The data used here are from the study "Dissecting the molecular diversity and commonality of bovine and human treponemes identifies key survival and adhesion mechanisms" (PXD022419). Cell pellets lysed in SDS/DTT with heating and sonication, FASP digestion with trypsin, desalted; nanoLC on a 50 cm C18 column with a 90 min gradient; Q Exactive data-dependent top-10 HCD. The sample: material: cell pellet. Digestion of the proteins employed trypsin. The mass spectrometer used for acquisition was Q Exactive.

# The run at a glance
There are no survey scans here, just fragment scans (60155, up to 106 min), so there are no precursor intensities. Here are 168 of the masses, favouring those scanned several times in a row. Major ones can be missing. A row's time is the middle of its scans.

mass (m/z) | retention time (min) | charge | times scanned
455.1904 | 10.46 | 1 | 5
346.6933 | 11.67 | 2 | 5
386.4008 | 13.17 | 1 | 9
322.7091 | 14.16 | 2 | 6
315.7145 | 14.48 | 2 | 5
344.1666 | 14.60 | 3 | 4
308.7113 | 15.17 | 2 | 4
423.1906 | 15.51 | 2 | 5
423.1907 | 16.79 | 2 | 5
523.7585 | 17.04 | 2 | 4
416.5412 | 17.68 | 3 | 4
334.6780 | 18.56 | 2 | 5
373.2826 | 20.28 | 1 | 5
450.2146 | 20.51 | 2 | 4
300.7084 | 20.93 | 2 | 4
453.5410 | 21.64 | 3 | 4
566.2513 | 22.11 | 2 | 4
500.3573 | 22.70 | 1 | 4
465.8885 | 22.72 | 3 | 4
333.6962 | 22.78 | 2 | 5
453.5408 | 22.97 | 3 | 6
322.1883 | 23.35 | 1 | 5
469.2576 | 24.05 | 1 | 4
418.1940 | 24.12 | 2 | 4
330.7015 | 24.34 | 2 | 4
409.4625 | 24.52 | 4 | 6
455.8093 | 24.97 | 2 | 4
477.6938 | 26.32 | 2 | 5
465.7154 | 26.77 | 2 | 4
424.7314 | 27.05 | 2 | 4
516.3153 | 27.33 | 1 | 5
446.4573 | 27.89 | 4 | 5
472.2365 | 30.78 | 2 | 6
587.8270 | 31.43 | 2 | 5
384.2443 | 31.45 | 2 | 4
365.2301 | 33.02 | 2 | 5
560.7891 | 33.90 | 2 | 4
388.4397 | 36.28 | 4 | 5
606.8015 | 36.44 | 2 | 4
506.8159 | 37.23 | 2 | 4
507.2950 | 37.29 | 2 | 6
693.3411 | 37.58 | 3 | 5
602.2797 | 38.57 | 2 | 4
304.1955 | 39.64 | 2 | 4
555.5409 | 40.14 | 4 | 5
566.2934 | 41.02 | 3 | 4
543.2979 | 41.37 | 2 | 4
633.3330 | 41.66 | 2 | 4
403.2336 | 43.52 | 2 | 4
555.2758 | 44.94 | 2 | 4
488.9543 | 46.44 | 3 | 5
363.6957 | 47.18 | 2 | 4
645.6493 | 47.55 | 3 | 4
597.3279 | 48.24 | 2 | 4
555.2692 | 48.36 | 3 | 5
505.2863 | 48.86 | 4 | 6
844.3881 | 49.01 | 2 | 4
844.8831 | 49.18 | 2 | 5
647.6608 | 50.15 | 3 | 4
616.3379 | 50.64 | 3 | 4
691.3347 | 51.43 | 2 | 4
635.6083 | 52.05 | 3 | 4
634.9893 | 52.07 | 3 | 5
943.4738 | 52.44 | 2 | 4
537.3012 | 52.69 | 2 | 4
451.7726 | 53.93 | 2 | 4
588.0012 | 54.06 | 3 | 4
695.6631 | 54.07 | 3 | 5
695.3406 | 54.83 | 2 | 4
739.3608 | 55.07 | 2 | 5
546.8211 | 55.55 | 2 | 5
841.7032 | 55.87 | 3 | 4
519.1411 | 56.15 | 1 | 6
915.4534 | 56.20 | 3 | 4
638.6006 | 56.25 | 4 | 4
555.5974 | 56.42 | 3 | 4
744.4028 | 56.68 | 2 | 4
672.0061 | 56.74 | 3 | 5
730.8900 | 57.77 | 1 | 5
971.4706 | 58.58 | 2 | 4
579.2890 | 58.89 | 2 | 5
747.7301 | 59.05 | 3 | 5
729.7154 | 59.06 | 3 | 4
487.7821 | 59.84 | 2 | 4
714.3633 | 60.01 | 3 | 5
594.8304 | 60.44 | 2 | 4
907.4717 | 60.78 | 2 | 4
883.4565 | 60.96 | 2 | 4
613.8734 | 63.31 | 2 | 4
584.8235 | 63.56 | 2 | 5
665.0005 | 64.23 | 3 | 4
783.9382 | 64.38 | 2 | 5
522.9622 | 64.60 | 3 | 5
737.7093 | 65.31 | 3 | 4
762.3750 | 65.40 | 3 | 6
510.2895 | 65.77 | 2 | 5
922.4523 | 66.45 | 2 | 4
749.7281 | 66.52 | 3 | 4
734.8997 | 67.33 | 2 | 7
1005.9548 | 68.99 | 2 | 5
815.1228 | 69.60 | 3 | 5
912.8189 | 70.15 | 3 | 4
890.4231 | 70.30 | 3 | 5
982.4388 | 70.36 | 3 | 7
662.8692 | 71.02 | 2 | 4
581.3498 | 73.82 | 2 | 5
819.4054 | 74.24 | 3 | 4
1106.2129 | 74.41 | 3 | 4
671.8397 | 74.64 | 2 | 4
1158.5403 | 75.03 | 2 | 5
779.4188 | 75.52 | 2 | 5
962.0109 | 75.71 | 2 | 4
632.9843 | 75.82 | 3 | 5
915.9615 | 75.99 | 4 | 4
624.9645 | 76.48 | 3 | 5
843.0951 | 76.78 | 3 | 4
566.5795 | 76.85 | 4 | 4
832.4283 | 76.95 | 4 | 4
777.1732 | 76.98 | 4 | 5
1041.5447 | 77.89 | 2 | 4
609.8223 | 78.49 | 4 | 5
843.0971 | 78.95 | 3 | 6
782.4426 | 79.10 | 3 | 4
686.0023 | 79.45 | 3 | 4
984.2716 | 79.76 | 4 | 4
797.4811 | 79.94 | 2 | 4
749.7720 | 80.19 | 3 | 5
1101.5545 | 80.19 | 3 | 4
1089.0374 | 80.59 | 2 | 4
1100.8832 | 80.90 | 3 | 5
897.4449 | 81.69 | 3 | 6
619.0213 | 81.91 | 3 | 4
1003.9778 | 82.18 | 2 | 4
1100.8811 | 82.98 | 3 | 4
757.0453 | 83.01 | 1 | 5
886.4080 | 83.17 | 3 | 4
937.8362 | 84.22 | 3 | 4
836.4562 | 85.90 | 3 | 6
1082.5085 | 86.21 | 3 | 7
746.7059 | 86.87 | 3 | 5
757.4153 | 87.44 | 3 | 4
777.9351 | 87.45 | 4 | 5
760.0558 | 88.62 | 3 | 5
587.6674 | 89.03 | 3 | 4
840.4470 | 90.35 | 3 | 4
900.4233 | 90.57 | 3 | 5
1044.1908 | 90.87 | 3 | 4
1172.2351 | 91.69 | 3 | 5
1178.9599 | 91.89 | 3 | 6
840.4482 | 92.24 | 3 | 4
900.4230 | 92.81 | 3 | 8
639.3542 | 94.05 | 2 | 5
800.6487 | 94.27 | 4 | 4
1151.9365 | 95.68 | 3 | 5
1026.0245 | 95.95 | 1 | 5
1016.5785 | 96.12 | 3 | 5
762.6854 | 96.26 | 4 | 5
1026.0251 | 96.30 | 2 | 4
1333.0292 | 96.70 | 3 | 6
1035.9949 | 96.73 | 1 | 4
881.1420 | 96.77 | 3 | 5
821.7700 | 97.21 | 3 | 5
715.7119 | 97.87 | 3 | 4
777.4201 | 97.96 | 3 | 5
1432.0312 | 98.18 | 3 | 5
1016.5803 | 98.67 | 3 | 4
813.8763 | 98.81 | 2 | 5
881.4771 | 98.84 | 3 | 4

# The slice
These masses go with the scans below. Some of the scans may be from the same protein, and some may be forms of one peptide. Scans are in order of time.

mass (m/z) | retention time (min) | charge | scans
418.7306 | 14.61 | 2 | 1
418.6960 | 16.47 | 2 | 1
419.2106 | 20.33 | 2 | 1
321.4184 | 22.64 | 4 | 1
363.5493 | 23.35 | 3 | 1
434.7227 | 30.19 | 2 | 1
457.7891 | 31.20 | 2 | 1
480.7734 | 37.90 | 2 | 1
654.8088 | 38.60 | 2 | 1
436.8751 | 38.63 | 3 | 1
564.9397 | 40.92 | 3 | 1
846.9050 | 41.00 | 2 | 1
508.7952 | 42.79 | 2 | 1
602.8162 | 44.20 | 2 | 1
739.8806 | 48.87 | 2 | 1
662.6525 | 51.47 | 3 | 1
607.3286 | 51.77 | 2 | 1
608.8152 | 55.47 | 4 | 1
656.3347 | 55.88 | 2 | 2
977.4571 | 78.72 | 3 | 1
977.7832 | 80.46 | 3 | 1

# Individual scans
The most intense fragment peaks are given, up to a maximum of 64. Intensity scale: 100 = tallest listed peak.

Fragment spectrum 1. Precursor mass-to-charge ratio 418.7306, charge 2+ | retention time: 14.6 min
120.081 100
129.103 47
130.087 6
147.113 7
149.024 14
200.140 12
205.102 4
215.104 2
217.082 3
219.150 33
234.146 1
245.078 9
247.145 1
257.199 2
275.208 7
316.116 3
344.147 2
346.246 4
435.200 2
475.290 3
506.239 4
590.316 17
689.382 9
Explained peaks: imm(F) = 120.081 | y1-H2O = 129.103 | a2 = 219.150 | y5 = 590.316 | AK internal = 200.140 | y6 = 689.382 | DE internal = 245.078 | y2 = 275.208 | y1 = 147.113 | y1-NH3 = 130.087 | y3 = 346.246 | y4 = 475.290 | DE-CO internal = 217.082 | DEA internal = 316.116 | VD internal = 215.104 | y2-H2O = 257.199 | VDE internal = 344.147 | b2 = 247.145
Best candidate: FVDEAKK
Certainty: 99%

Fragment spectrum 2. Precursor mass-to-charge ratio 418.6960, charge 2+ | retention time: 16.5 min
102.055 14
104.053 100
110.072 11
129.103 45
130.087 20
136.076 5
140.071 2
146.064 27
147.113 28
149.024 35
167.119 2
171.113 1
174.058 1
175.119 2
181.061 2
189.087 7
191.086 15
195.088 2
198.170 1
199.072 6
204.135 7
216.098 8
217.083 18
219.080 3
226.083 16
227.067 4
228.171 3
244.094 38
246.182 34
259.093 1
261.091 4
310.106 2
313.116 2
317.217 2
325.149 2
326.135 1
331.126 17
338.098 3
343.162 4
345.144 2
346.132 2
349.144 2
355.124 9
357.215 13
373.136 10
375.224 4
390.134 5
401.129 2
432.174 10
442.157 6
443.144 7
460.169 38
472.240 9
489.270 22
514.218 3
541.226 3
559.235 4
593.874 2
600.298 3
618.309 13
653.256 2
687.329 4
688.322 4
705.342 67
Explained peaks: imm(M) = 104.053 | y6 = 705.342 | y1-H2O = 129.103 | EN internal = 244.094 | SENE internal = 460.169 | y2 = 246.182 | y1 = 147.113 | y4 = 489.270 | y1-NH3 = 130.087 | SE internal = 217.083 | SEN internal = 331.126 | EN-H2O internal = 226.083 | a2 = 191.086 | imm(E) = 102.055 | y5 = 618.309 | y3-H2O = 357.215 | ENE internal = 373.136 | y4-NH3 = 472.240 | ENE-H2O internal = 355.124 | EN-CO internal = 216.098 | SE-CO internal = 189.087 | SE-H2O internal = 199.072 | y6-H2O = 687.329 | y3 = 375.224 | NEV internal = 343.162 | y6-NH3 = 688.322 | y5-H2O = 600.298 | y2-H2O = 228.171 | b2 = 219.080 | NEV-H2O internal = 325.149 | SEN-H2O internal = 313.116
Best candidate: MSENEVK
Certainty: 99%

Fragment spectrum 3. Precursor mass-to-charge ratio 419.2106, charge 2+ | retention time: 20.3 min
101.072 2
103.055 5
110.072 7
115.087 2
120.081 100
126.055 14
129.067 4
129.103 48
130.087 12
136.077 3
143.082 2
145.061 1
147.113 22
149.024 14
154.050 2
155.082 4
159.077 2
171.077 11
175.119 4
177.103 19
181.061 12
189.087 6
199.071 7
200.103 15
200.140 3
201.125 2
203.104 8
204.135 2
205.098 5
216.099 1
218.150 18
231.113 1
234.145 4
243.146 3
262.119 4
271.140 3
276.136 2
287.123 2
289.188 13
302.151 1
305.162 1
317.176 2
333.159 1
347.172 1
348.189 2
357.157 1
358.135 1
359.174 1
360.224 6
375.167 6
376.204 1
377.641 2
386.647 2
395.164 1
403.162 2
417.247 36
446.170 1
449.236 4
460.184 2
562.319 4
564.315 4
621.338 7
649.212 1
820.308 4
Explained peaks: imm(F) = 120.081 | y1-H2O = 129.103 | y5 = 417.247 | y1 = 147.113 | GF-CO internal = 177.103 | y2 = 218.150 | GAA internal = 200.103 | y3 = 289.188 | y1-NH3 = 130.087 | b2-H2O = 199.071 | y7 = 621.338 | a2 = 189.087 | y4 = 360.224 | GF internal = 205.098 | GA internal = 129.067 | y6 = 564.315 | GFG internal = 262.119 | GAAA internal = 271.140 | y2-H2O = 200.140 | b4-H2O = 403.162 | FGA internal = 276.136 | b5-H2O = 460.184 | AA internal = 143.082 | AA-CO internal = 115.087 | GA-CO internal = 101.072 | y2-NH3 = 201.125 | SG internal = 145.061 | FGAA internal = 347.172 | GFGA internal = 333.159
Best candidate: ESGFGAAAK
Certainty: 99%

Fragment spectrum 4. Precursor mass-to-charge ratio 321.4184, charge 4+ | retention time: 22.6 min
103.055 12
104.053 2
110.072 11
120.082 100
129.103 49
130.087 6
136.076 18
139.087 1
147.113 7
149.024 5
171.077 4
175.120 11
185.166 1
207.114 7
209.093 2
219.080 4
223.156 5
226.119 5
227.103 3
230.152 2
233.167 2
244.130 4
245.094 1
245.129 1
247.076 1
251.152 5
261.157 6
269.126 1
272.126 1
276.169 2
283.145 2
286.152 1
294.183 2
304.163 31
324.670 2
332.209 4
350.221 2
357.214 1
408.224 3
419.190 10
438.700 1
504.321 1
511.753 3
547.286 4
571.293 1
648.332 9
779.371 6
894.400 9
Explained peaks: imm(F) = 120.082 | y2 = 304.163 | y1 = 175.120 | y3 = 419.190 | y5 = 648.332 | y7 = 894.400 | y6 = 779.371 | b4-NH3++ = 244.130 | DM-CO internal = 219.080 | y4 = 547.286 | y8++ = 511.753 | imm(M) = 104.053 | a2 = 233.167 | TK internal = 230.152 | y5++ = 324.670 | IKD internal = 357.214 | y2-H2O = 286.152 | y7-H2O++ = 438.700 | DM internal = 247.076
Best candidate: FIKDMTKDER
Certainty: 99%

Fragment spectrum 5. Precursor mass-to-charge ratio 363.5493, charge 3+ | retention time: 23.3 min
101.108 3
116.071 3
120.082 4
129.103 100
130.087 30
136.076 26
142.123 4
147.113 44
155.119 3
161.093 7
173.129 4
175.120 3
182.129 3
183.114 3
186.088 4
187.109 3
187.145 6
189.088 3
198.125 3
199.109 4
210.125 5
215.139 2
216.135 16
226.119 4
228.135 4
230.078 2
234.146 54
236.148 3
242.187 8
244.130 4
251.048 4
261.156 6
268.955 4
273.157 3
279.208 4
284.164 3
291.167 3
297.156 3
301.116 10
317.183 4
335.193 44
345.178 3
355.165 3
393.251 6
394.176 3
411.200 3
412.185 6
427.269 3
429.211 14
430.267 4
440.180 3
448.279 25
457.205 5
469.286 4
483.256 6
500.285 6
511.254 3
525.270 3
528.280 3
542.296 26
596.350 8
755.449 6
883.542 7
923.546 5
Explained peaks: y1-H2O = 129.103 | y2 = 234.146 | y1 = 147.113 | y3 = 335.193 | y1-NH3 = 130.087 | b5 = 542.296 | y4 = 448.279 | y2-H2O = 216.135 | TS-CO internal = 161.093 | LT-CO internal = 187.145 | NL internal = 228.135 | AN internal = 186.088 | y4-H2O = 430.267 | y3-H2O = 317.183 | a1 = 101.108 | b4 = 427.269 | b2-NH3 = 183.114 | b3-NH3 = 297.156 | b5-NH3 = 525.270 | b2-H2O = 182.129 | TS internal = 189.088 | LT internal = 215.139
Best candidate: KANLDVLTSK
Certainty: 95%

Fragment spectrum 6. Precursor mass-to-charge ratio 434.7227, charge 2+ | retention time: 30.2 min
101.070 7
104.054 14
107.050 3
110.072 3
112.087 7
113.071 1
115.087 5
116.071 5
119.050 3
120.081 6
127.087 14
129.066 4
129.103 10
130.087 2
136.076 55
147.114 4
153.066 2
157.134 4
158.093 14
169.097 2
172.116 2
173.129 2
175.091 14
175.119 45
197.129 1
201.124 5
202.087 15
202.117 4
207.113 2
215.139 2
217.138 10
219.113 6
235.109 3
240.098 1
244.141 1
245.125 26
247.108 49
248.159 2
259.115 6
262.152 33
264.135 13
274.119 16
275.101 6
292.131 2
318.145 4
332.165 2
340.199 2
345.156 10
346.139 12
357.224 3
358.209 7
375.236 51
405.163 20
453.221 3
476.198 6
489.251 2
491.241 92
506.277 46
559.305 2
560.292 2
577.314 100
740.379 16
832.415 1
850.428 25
Explained peaks: y5 = 577.314 | imm(Y) = 136.076 | y3 = 375.236 | y4 = 506.277 | y1 = 175.119 | y2 = 262.152 | y2-NH3 = 245.125 | y6 = 740.379 | b2-H2O = 274.119 | imm(M) = 104.054 | y1-NH3 = 158.093 | a2 = 264.135 | b3-NH3 = 346.139 | b3-H2O = 345.156 | y3-NH3 = 358.209 | a1 = 101.070 | imm(R-NH3) = 112.087 | b4-H2O = 476.198 | b2-NH3 = 275.101 | IS internal = 201.124 | y3-H2O = 357.224 | YA internal = 235.109 | YA-CO internal = 207.113 | IS-CO internal = 173.129 | y5-NH3 = 560.292 | y5-H2O = 559.305 | b2 = 292.131 | y4-NH3 = 489.251 | MIS internal = 332.165 | y2-H2O = 244.141
Best candidate: QYAMISR
Certainty: 99%

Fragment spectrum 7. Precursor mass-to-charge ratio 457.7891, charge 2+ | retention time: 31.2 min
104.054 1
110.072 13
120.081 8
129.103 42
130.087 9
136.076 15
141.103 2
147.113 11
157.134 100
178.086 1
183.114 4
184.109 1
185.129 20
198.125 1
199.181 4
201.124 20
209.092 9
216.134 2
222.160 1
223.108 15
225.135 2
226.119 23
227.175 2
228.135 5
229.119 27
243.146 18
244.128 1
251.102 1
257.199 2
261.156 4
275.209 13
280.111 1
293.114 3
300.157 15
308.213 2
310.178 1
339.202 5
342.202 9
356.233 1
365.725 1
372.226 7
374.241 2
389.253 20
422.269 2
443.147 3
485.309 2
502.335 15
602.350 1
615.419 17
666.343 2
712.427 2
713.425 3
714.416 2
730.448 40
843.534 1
Explained peaks: a2 = 157.134 | y1-H2O = 129.103 | y6 = 730.448 | LD internal = 229.119 | b2 = 185.129 | y3 = 389.253 | LD-CO internal = 201.124 | NK internal = 243.146 | y5 = 615.419 | y4 = 502.335 | b3 = 300.157 | y2 = 275.209 | y1 = 147.113 | LDL internal = 342.202 | y1-NH3 = 130.087 | y3-NH3 = 372.226 | LN internal = 228.135 | LL-CO internal = 199.181 | y6-NH3 = 713.425 | y7++ = 422.269 | y2-H2O = 257.199 | y4-NH3 = 485.309 | y5++ = 308.213 | y6-H2O = 712.427 | LL internal = 227.175 | y7 = 843.534 | y6++ = 365.725 | LNK internal = 356.233
Best candidate: ALDLLNKK
Certainty: 99%

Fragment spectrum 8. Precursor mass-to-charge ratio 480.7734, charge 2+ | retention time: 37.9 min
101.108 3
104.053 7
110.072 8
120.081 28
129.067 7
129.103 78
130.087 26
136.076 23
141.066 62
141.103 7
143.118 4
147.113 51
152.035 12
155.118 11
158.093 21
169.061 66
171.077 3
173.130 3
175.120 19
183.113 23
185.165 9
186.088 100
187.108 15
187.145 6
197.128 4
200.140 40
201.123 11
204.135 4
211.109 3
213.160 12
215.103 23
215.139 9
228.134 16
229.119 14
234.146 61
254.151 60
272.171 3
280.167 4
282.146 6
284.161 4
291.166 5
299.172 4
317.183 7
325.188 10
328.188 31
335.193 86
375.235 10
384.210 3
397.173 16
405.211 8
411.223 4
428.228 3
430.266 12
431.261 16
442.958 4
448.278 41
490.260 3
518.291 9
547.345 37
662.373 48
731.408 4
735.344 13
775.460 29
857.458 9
Compared with scan 5, this peptide measures about 128.09 Da lighter. Shared peaks include scan 5's y1, y2, y3 and y4. Shifted by that mass: that scan's b4 to 299.172 (b3 here).
Explained peaks: b2 = 186.088 | y3 = 335.193 | y1-H2O = 129.103 | b2-NH3 = 169.061 | y2 = 234.146 | y1 = 147.113 | y6 = 662.373 | y4 = 448.278 | NL-CO internal = 200.140 | y5 = 547.345 | LDV internal = 328.188 | y7 = 775.460 | y1-NH3 = 130.087 | DV internal = 215.103 | a2 = 158.093 | NL internal = 228.134 | b4-NH3 = 397.173 | DV-CO internal = 187.108 | LD internal = 229.119 | VL internal = 213.160 | y4-H2O = 430.266 | LD-CO internal = 201.123 | VL-CO internal = 185.165 | LT internal = 215.139 | y3-H2O = 317.183 | b3-NH3 = 282.146 | LT-CO internal = 187.145 | b3 = 299.172 | LT-H2O internal = 197.128 | imm(K) = 101.108
Best candidate: ANLDVLTSK
Certainty: 99%

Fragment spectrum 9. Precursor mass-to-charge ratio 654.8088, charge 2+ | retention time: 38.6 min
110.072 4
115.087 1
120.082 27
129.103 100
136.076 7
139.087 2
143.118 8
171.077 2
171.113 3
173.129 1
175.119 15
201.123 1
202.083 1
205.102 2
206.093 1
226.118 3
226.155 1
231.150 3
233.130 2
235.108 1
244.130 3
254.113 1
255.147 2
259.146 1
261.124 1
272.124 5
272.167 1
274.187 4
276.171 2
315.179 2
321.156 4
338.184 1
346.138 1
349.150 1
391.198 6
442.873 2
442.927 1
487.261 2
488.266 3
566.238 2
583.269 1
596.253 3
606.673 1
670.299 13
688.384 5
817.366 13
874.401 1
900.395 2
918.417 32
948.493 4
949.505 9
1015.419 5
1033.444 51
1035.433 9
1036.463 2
Explained peaks: y8 = 1033.444 | y7 = 918.417 | imm(F) = 120.082 | y1 = 175.119 | y6 = 817.366 | y5 = 670.299 | imm(Y) = 136.076 | b3 = 391.198 | y2-NH3 = 321.156 | KD internal = 244.130 | b2 = 276.171 | y4-NH3 = 566.238 | FSN internal = 349.150 | y4 = 583.269 | b2-NH3 = 259.146 | SN internal = 202.083 | y2 = 338.184 | FS internal = 235.108
Best candidate: FKDTFSNMYR
Certainty: 99%

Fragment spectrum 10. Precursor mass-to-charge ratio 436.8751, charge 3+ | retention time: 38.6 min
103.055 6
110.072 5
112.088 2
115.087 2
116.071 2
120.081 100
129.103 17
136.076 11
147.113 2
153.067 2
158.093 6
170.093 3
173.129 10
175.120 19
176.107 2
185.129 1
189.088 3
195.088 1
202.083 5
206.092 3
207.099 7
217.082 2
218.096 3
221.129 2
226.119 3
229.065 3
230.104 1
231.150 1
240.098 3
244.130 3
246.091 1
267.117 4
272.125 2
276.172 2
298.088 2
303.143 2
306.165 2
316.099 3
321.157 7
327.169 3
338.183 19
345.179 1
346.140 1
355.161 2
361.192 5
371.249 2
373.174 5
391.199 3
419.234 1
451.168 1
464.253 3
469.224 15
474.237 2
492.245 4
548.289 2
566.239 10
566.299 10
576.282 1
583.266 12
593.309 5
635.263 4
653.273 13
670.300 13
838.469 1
The same neutral mass as scan 9, in a different charge state and at about the same time. Recurring here: scan 9's b2, b3, y1, y2, y4 and y5.
Explained peaks: imm(F) = 120.081 | y2 = 338.183 | y1 = 175.120 | y3 = 469.224 | y5 = 670.300 | y5-NH3 = 653.273 | y4 = 583.266 | imm(Y) = 136.076 | y4-NH3 = 566.239 | y2-NH3 = 321.157 | y1-NH3 = 158.093 | SN internal = 202.083 | b4 = 492.245 | KD internal = 244.130 | DT-CO internal = 189.088 | KDT-H2O internal = 327.169 | NM-CO internal = 218.096 | b3 = 391.199 | a4 = 464.253 | DT internal = 217.082 | b2 = 276.172 | b4-H2O = 474.237 | imm(R-NH3) = 112.088 | b6-NH3++ = 355.161 | KDT internal = 345.179 | NM internal = 246.091
Best candidate: FKDTFSNMYR
Certainty: 98%

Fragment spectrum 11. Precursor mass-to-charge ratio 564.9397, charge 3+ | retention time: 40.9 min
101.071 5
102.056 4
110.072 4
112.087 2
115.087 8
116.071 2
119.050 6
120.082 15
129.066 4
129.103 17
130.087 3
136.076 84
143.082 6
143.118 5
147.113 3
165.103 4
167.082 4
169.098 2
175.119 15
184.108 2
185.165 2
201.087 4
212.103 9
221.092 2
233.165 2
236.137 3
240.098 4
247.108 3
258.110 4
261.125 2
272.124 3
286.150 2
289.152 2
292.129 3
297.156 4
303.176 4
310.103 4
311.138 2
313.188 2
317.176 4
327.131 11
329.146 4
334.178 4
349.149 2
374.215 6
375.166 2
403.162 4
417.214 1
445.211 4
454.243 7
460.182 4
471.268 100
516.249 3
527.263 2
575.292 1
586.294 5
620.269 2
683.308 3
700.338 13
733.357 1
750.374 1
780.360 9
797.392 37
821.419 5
Explained peaks: y4 = 471.268 | imm(Y) = 136.076 | y7 = 797.392 | y1 = 175.119 | y6 = 700.338 | PND internal = 327.131 | PN internal = 212.103 | y7-NH3 = 780.360 | a2 = 115.087 | y4-NH3 = 454.243 | b2 = 143.082 | y3 = 374.215 | y5 = 586.294 | imm(Q) = 101.071 | EQ-H2O internal = 240.098 | PAQ internal = 297.156 | EQ internal = 258.110 | YGL internal = 334.178 | AEQ internal = 329.146 | imm(E) = 102.056 | y2 = 303.176 | AE internal = 201.087 | y6-NH3 = 683.308 | b3 = 272.124 | y4++ = 236.137 | QY internal = 292.129 | y2-NH3 = 286.150 | YP internal = 261.125 | YPN internal = 375.166 | QYG internal = 349.149 | PN-CO internal = 184.108 | PA internal = 169.098 | YG internal = 221.092 | imm(R-NH3) = 112.087 | b6 = 620.269 | AEQ-H2O internal = 311.138 | b7 = 733.357
Best candidate: AAEQYGLYPNDPAQR
Certainty: 99%

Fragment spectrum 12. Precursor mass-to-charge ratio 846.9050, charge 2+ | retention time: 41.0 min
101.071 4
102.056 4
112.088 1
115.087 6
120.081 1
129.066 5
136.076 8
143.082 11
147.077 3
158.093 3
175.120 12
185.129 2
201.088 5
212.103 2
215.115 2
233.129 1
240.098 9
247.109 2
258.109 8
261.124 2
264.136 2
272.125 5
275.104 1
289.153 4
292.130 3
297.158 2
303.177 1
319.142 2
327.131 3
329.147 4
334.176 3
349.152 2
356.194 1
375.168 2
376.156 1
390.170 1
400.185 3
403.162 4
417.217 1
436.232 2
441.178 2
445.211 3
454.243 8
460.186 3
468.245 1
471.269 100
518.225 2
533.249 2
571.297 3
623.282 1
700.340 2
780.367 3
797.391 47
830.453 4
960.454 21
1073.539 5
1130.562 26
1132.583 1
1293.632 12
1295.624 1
Same neutral mass as scan 11, at another charge and at about the same time. Recurring here: scan 11's b2, b3, y1, y2, y4, y6 and y7.
Explained peaks: y4 = 471.269 | y7 = 797.391 | y10 = 1130.562 | y8 = 960.454 | y1 = 175.120 | y11 = 1293.632 | b2 = 143.082 | EQ-H2O internal = 240.098 | y4-NH3 = 454.243 | EQ internal = 258.109 | imm(Y) = 136.076 | a2 = 115.087 | b3 = 272.125 | AE internal = 201.088 | y9 = 1073.539 | imm(Q) = 101.071 | AEQ internal = 329.147 | imm(E) = 102.056 | y1-NH3 = 158.093 | QY internal = 292.130 | b4 = 400.185 | PND internal = 327.131 | YGL internal = 334.176 | y7-NH3 = 780.367 | PAQ internal = 297.158 | YP internal = 261.124 | QY-CO internal = 264.136 | PN internal = 212.103 | y6 = 700.340 | YPN internal = 375.168 | QYG internal = 349.152 | imm(R-NH3) = 112.088 | YP-CO internal = 233.129 | PNDPAQ internal = 623.282 | y2 = 303.177
Best candidate: AAEQYGLYPNDPAQR
Certainty: 99%

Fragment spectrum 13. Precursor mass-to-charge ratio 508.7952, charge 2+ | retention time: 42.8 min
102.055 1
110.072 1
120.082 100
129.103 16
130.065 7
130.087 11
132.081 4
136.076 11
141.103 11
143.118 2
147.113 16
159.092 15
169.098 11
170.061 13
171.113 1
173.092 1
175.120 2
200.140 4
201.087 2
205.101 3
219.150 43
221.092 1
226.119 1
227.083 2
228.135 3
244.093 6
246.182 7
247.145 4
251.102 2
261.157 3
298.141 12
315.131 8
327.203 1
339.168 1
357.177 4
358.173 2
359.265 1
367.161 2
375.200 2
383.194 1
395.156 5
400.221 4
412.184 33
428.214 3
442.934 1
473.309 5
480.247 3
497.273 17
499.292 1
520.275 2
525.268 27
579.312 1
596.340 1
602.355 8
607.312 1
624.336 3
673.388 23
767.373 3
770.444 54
Explained peaks: imm(F) = 120.082 | y7 = 770.444 | a2 = 219.150 | PAEN internal = 412.184 | PAENI internal = 525.268 | y6 = 673.388 | y1 = 147.113 | y1-H2O = 129.103 | PAE internal = 298.141 | y1-NH3 = 130.087 | PA-CO internal = 141.103 | PA internal = 169.098 | AEN internal = 315.131 | y5 = 602.355 | y2 = 246.182 | EN internal = 244.093 | y4 = 473.309 | NI-CO internal = 200.140 | b2 = 247.145 | ENI internal = 357.177 | AENI internal = 428.214 | PAENIV internal = 624.336 | NI internal = 228.135 | AE internal = 201.087 | AE-CO internal = 173.092 | y3 = 359.265 | imm(E) = 102.055 | NIV internal = 327.203 | ENI-H2O internal = 339.168
Best candidate: VFPAENIVK
Certainty: 99%

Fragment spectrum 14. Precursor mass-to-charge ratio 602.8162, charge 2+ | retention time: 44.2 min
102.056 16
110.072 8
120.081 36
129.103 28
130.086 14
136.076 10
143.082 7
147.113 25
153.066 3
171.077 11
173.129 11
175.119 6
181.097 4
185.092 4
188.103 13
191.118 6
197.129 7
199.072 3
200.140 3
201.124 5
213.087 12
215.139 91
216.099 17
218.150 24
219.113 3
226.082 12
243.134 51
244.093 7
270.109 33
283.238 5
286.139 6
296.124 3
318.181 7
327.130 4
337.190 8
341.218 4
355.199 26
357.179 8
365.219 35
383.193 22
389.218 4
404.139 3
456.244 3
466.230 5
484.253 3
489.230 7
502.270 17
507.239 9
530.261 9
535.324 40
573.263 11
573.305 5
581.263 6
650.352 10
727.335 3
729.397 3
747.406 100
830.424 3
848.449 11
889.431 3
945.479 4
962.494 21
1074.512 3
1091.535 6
Explained peaks: y7 = 747.406 | a2 = 215.139 | b2 = 243.134 | y5 = 535.324 | imm(F) = 120.081 | y3 = 365.219 | PDG internal = 270.109 | y1-H2O = 129.103 | y1 = 147.113 | y2 = 218.150 | PDGL internal = 383.193 | y9 = 962.494 | NT internal = 216.099 | imm(E) = 102.056 | y1-NH3 = 130.086 | NT-CO internal = 188.103 | PD internal = 213.087 | EN-H2O internal = 226.082 | y8 = 848.449 | y6 = 650.352 | PDGLF internal = 530.261 | b3 = 357.179 | EN internal = 244.093 | GLF internal = 318.181 | DGL internal = 286.139 | FA-CO internal = 191.118 | y10 = 1091.535 | y2-NH3 = 201.124 | GLFA internal = 389.218 | PD-CO internal = 185.092 | y9-NH3 = 945.479 | y7-H2O = 729.397 | b7 = 727.335 | y2-H2O = 200.140 | y10-NH3 = 1074.512 | FA internal = 219.113
Best candidate: IENTPDGLFAK
Certainty: 99%

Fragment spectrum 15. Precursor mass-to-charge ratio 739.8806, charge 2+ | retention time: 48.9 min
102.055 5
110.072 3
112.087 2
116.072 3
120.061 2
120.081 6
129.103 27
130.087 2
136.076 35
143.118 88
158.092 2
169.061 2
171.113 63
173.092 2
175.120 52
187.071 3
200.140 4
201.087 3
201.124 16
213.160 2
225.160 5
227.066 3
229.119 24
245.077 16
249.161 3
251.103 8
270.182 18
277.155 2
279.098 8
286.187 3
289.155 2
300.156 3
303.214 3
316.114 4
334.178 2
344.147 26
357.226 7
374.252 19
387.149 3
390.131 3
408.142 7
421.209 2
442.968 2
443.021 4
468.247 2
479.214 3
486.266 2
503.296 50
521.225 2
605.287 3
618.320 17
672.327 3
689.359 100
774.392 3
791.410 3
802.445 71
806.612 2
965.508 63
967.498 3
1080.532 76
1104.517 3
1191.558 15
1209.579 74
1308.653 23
Explained peaks: y6 = 689.359 | a2 = 143.118 | y9 = 1080.532 | y10 = 1209.579 | y7 = 802.445 | y8 = 965.508 | b2 = 171.113 | y1 = 175.120 | y4 = 503.296 | imm(Y) = 136.076 | VED internal = 344.147 | VE internal = 229.119 | y11 = 1308.653 | y3 = 374.252 | b3 = 270.182 | y5 = 618.320 | ED internal = 245.077 | VE-CO internal = 201.124 | y10-H2O = 1191.558 | DY-CO internal = 251.103 | DY internal = 279.098 | EDY internal = 408.142 | y3-NH3 = 357.226 | imm(E) = 102.055 | ADE internal = 316.114 | AK internal = 200.140 | ED-H2O internal = 227.066 | y2-NH3 = 286.187 | y2 = 303.214 | y6-NH3 = 672.327 | YI-CO internal = 249.161 | EA internal = 201.087 | EDY-H2O internal = 390.131 | AD internal = 187.071 | IAD internal = 300.156 | y10++ = 605.287 | EDYI internal = 521.225 | y4-NH3 = 486.266 | YI internal = 277.155 | imm(R-NH3) = 112.087 | IV internal = 213.160 | y1-NH3 = 158.092 | EA-CO internal = 173.092
Best candidate: GIVEDYIADEAKR
Certainty: 99%

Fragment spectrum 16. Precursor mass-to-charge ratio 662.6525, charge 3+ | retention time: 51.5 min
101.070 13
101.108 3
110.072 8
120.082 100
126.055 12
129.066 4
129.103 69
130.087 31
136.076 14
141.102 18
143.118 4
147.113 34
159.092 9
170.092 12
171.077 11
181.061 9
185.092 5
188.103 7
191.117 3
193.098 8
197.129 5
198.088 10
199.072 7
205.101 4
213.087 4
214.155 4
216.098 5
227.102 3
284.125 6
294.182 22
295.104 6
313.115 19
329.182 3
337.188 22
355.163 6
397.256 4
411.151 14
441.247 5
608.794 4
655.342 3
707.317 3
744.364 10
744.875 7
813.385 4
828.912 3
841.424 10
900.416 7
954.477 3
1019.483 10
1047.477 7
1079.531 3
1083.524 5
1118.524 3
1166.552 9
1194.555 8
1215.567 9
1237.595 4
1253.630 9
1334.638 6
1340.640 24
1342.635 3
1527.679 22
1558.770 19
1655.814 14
Explained peaks: imm(F) = 120.082 | y1-H2O = 129.103 | y1 = 147.113 | y1-NH3 = 130.087 | y11 = 1340.640 | b14-H2O = 1527.679 | y2 = 294.182 | b3-H2O = 313.115 | y13 = 1558.770 | b4-NH3 = 411.151 | y14 = 1655.814 | a1 = 101.070 | b2-H2O = 198.088 | y12++ = 744.364 | y10 = 1253.630 | b2-NH3 = 199.072 | a2 = 188.103 | DPA internal = 284.125 | y8 = 1083.524 | b2 = 216.098 | DP-CO internal = 185.092 | y3 = 441.247 | DP internal = 213.087 | y7 = 954.477 | b13-H2O++ = 707.317 | imm(K) = 101.108
Best candidate: QSDPAFSGIERNENFFK
Certainty: 99%

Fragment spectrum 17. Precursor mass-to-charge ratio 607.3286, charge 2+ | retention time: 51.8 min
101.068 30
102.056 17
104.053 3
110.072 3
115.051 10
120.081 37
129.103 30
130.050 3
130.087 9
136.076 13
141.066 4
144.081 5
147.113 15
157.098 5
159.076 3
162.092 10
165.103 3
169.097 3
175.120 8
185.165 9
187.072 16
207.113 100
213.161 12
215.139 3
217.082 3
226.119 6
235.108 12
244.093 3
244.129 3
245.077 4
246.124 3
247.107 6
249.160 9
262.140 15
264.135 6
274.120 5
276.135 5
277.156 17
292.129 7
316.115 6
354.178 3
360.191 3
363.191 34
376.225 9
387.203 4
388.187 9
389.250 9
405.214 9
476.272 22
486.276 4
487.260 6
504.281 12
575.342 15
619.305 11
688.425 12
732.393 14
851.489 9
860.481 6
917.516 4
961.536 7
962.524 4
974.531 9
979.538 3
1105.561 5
Explained peaks: a2 = 207.113 | imm(F) = 120.081 | y3 = 363.191 | y1-H2O = 129.103 | y4 = 476.272 | YI internal = 277.156 | y5 = 575.342 | y2 = 262.140 | y1 = 147.113 | imm(Y) = 136.076 | b2 = 235.108 | QYIV internal = 504.281 | IV internal = 213.161 | y6 = 688.425 | YIV internal = 376.225 | y1-NH3 = 130.087 | y7 = 851.489 | YI-CO internal = 249.160 | IV-CO internal = 185.165 | QYI internal = 405.214 | QY internal = 292.129 | y8-H2O = 961.536 | QY-CO internal = 264.135 | FQ internal = 276.135 | y8-NH3 = 962.524 | TD internal = 217.082 | IT internal = 215.139 | y2-H2O = 244.129
Best candidate: SFQYIVITDK
Certainty: 99%

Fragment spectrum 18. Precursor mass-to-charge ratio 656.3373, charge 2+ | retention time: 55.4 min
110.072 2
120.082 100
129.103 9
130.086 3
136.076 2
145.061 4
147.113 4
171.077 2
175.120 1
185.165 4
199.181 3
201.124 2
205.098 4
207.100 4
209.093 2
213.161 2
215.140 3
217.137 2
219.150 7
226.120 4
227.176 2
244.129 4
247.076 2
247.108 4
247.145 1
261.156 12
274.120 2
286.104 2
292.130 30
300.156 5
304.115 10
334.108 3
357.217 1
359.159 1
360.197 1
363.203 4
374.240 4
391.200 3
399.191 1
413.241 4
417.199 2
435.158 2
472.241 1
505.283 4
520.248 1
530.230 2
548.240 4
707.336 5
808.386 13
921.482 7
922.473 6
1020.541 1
Explained peaks: imm(F) = 120.082 | b3 = 292.130 | y7 = 808.386 | y2 = 261.156 | TSD internal = 304.115 | y1-H2O = 129.103 | y8 = 921.482 | FV-CO internal = 219.150 | y6 = 707.336 | y3 = 374.240 | GF internal = 205.098 | y4 = 505.283 | y1 = 147.113 | y2-NH3 = 244.129 | a4 = 363.203 | VL-CO internal = 185.165 | b2 = 145.061 | y1-NH3 = 130.086 | SDM internal = 334.108 | b4 = 391.200 | LT internal = 215.140 | TSD-H2O internal = 286.104 | b3-H2O = 274.120 | TSDM internal = 435.158 | LTSD internal = 417.199 | VL internal = 213.161 | DM internal = 247.076 | y9 = 1020.541 | y3-NH3 = 357.217 | FV internal = 247.145
Best candidate: SGFVLTSDMLNK
Certainty: 99%

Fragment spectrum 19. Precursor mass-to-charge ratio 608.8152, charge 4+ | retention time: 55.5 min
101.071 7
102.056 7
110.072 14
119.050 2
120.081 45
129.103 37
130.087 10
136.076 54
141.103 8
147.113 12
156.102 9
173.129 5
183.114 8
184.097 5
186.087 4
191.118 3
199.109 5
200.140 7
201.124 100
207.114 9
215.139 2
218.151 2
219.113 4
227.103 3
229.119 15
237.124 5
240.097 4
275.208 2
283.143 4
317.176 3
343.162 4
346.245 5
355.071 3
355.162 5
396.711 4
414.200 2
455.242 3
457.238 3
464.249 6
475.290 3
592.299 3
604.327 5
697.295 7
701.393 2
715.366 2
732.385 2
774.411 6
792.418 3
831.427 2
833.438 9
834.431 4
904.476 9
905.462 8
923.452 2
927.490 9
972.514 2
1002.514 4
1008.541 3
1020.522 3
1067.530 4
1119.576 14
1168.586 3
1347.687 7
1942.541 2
Explained peaks: a2 = 201.124 | imm(Y) = 136.076 | imm(F) = 120.081 | y1-H2O = 129.103 | b2 = 229.119 | imm(H) = 110.072 | y1 = 147.113 | y1-NH3 = 130.087 | y7 = 833.438 | y8 = 904.476 | b12-H2O = 1347.687 | AK internal = 200.140 | imm(E) = 102.056 | imm(Q) = 101.071 | y3 = 346.245 | y5 = 604.327 | FA internal = 219.113 | y9 = 1067.530 | b9-H2O = 1002.514 | b9 = 1020.522 | FAVH internal = 455.242 | y10 = 1168.586 | y4 = 475.290 | FA-CO internal = 191.118 | y6 = 732.385 | y6-NH3 = 715.366 | y2 = 275.208 | LT internal = 215.139
Best candidate: DLFAVHHLSMLTYATQEEAKK
Certainty: 99%
Apparently also in the isolation window: DINAYFATPEQVQQAK (3+, m/z 608.31): y2 = 218.151 | b3 = 343.162 | b4 = 414.200 | y6 = 701.393 | y8 = 927.490

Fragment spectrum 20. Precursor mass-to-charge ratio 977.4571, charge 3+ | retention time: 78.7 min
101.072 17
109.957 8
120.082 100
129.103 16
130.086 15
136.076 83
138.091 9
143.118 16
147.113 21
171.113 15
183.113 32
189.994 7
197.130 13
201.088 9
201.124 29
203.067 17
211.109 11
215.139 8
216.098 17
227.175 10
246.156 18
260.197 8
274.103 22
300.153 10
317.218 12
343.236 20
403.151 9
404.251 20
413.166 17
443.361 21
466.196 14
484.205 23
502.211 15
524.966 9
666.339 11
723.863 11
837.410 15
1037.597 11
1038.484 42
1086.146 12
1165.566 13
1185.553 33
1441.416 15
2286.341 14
Explained peaks: imm(F) = 120.082 | imm(Y) = 136.076 | y10 = 1038.484 | y11 = 1185.553 | a2 = 201.124 | b5-H2O = 484.205 | SDA internal = 274.103 | y1 = 147.113 | y4 = 404.251 | imm(Q) = 101.072 | SQ internal = 216.098 | b4-H2O = 413.166 | SD internal = 203.067 | y1-H2O = 129.103 | GL-CO internal = 143.118 | b5 = 502.211 | y8 = 837.410 | y1-NH3 = 130.086 | GL internal = 171.113 | YSSQ internal = 466.196 | y3 = 317.218 | y6 = 666.339 | b2-H2O = 211.109 | DAI internal = 300.153 | y2 = 260.197
Best candidate: EVSDAIYSSQYFQNLFSNGNDFSGLK
Certainty: 90%

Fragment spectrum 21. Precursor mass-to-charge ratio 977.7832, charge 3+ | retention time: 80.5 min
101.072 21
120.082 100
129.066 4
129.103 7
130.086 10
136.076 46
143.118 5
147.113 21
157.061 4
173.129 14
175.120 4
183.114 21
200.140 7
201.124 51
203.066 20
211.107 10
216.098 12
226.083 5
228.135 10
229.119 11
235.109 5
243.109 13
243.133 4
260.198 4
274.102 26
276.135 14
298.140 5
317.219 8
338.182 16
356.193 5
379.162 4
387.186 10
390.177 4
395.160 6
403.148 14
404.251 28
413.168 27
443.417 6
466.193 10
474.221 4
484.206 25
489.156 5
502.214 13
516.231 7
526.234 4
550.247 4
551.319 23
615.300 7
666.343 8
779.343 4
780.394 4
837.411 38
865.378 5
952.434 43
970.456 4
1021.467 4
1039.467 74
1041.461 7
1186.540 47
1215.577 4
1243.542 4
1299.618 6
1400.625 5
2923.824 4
Relative to scan 20, this peptide measures about 0.98 Da heavier. Recurring here: that scan's b5, y1, y2, y3, y4, y6 and y8. Shifted by that mass: scan 20's y10 to 1039.467, y11 to 1186.540.
Explained peaks: imm(F) = 120.082 | y10 = 1039.467 | a2 = 201.124 | y11 = 1186.540 | imm(Y) = 136.076 | b9 = 952.434 | y8 = 837.411 | y4 = 404.251 | b4-H2O = 413.168 | SDA internal = 274.102 | b5-H2O = 484.206 | y5 = 551.319 | y1 = 147.113 | imm(Q) = 101.072 | SD internal = 203.066 | FQ internal = 276.135 | QN internal = 243.109 | b5 = 502.214 | SQ internal = 216.098 | b2 = 229.119 | NL internal = 228.135 | SDAI internal = 387.186 | y1-NH3 = 130.086 | YSSQ internal = 466.193 | b2-H2O = 211.107 | y3 = 317.219 | y6 = 666.343 | b6 = 615.300 | y1-H2O = 129.103 | NL-CO internal = 200.140 | y12 = 1299.618 | FS internal = 235.109 | QNL internal = 356.193 | b3-H2O = 298.140 | y10-H2O = 1021.467 | FQN internal = 390.177 | SQY internal = 379.162 | y2 = 260.198 | b11 = 1243.542 | a5 = 474.221 | y7 = 780.394 | y21++ = 1215.577
Best candidate: EVSDAIYSSQYFQNLFSN(deam)GNDFSGLK
Certainty: 99%

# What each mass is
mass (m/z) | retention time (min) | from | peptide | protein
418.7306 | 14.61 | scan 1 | FVDEAKK | peptidylprolyl isomerase (A0AAE6ITX9)
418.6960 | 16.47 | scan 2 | MSENEVK | peptidylprolyl isomerase (A0AAE6ITX9)
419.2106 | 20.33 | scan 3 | ESGFGAAAK | peptidylprolyl isomerase (A0AAE6ITX9)
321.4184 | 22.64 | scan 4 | FIKDMTKDER | peptidylprolyl isomerase (A0AAE6ITX9)
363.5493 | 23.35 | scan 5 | KANLDVLTSK | peptidylprolyl isomerase (A0AAE6ITX9)
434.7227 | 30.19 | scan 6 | QYAMISR | peptidylprolyl isomerase (A0AAE6ITX9)
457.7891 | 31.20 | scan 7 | ALDLLNKK | peptidylprolyl isomerase (A0AAE6ITX9)
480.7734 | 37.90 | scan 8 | ANLDVLTSK | peptidylprolyl isomerase (A0AAE6ITX9)
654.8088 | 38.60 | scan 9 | FKDTFSNMYR | peptidylprolyl isomerase (A0AAE6ITX9)
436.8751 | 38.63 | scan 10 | FKDTFSNMYR | peptidylprolyl isomerase (A0AAE6ITX9)
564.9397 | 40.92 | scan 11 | AAEQYGLYPNDPAQR | peptidylprolyl isomerase (A0AAE6ITX9)
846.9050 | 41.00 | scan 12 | AAEQYGLYPNDPAQR | peptidylprolyl isomerase (A0AAE6ITX9)
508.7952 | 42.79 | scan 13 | VFPAENIVK | peptidylprolyl isomerase (A0AAE6ITX9)
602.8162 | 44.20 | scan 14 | IENTPDGLFAK | peptidylprolyl isomerase (A0AAE6ITX9)
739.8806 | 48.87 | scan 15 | GIVEDYIADEAKR | peptidylprolyl isomerase (A0AAE6ITX9)
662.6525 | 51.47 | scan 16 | QSDPAFSGIERNENFFK | peptidylprolyl isomerase (A0AAE6ITX9)
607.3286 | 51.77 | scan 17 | SFQYIVITDK | peptidylprolyl isomerase (A0AAE6ITX9)
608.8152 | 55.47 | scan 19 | DLFAVHHLSMLTYATQEEAKK | peptidylprolyl isomerase (A0AAE6ITX9)
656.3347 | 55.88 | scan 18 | SGFVLTSDMLNK | peptidylprolyl isomerase (A0AAE6ITX9)
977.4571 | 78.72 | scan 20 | EVSDAIYSSQYFQNLFSNGNDFSGLK | peptidylprolyl isomerase (A0AAE6ITX9)
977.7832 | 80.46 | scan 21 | EVSDAIYSSQYFQNLFSN(deam)GNDFSGLK | peptidylprolyl isomerase (A0AAE6ITX9)

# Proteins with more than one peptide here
- Scans 1, 2, 3, 4, 5, 6, 7, 8, 9, 10, 11, 12, 13, 14, 15, 16, 17, 18, 19, 20 and 21: 18 peptides of peptidylprolyl isomerase (FUT82_09410, A0AAE6ITX9, Treponema phagedenis). These scans cover residues 53-85, 113-124, 156-217, 224-252, 347-385, 403-419 and 500-509 of its 510 residues.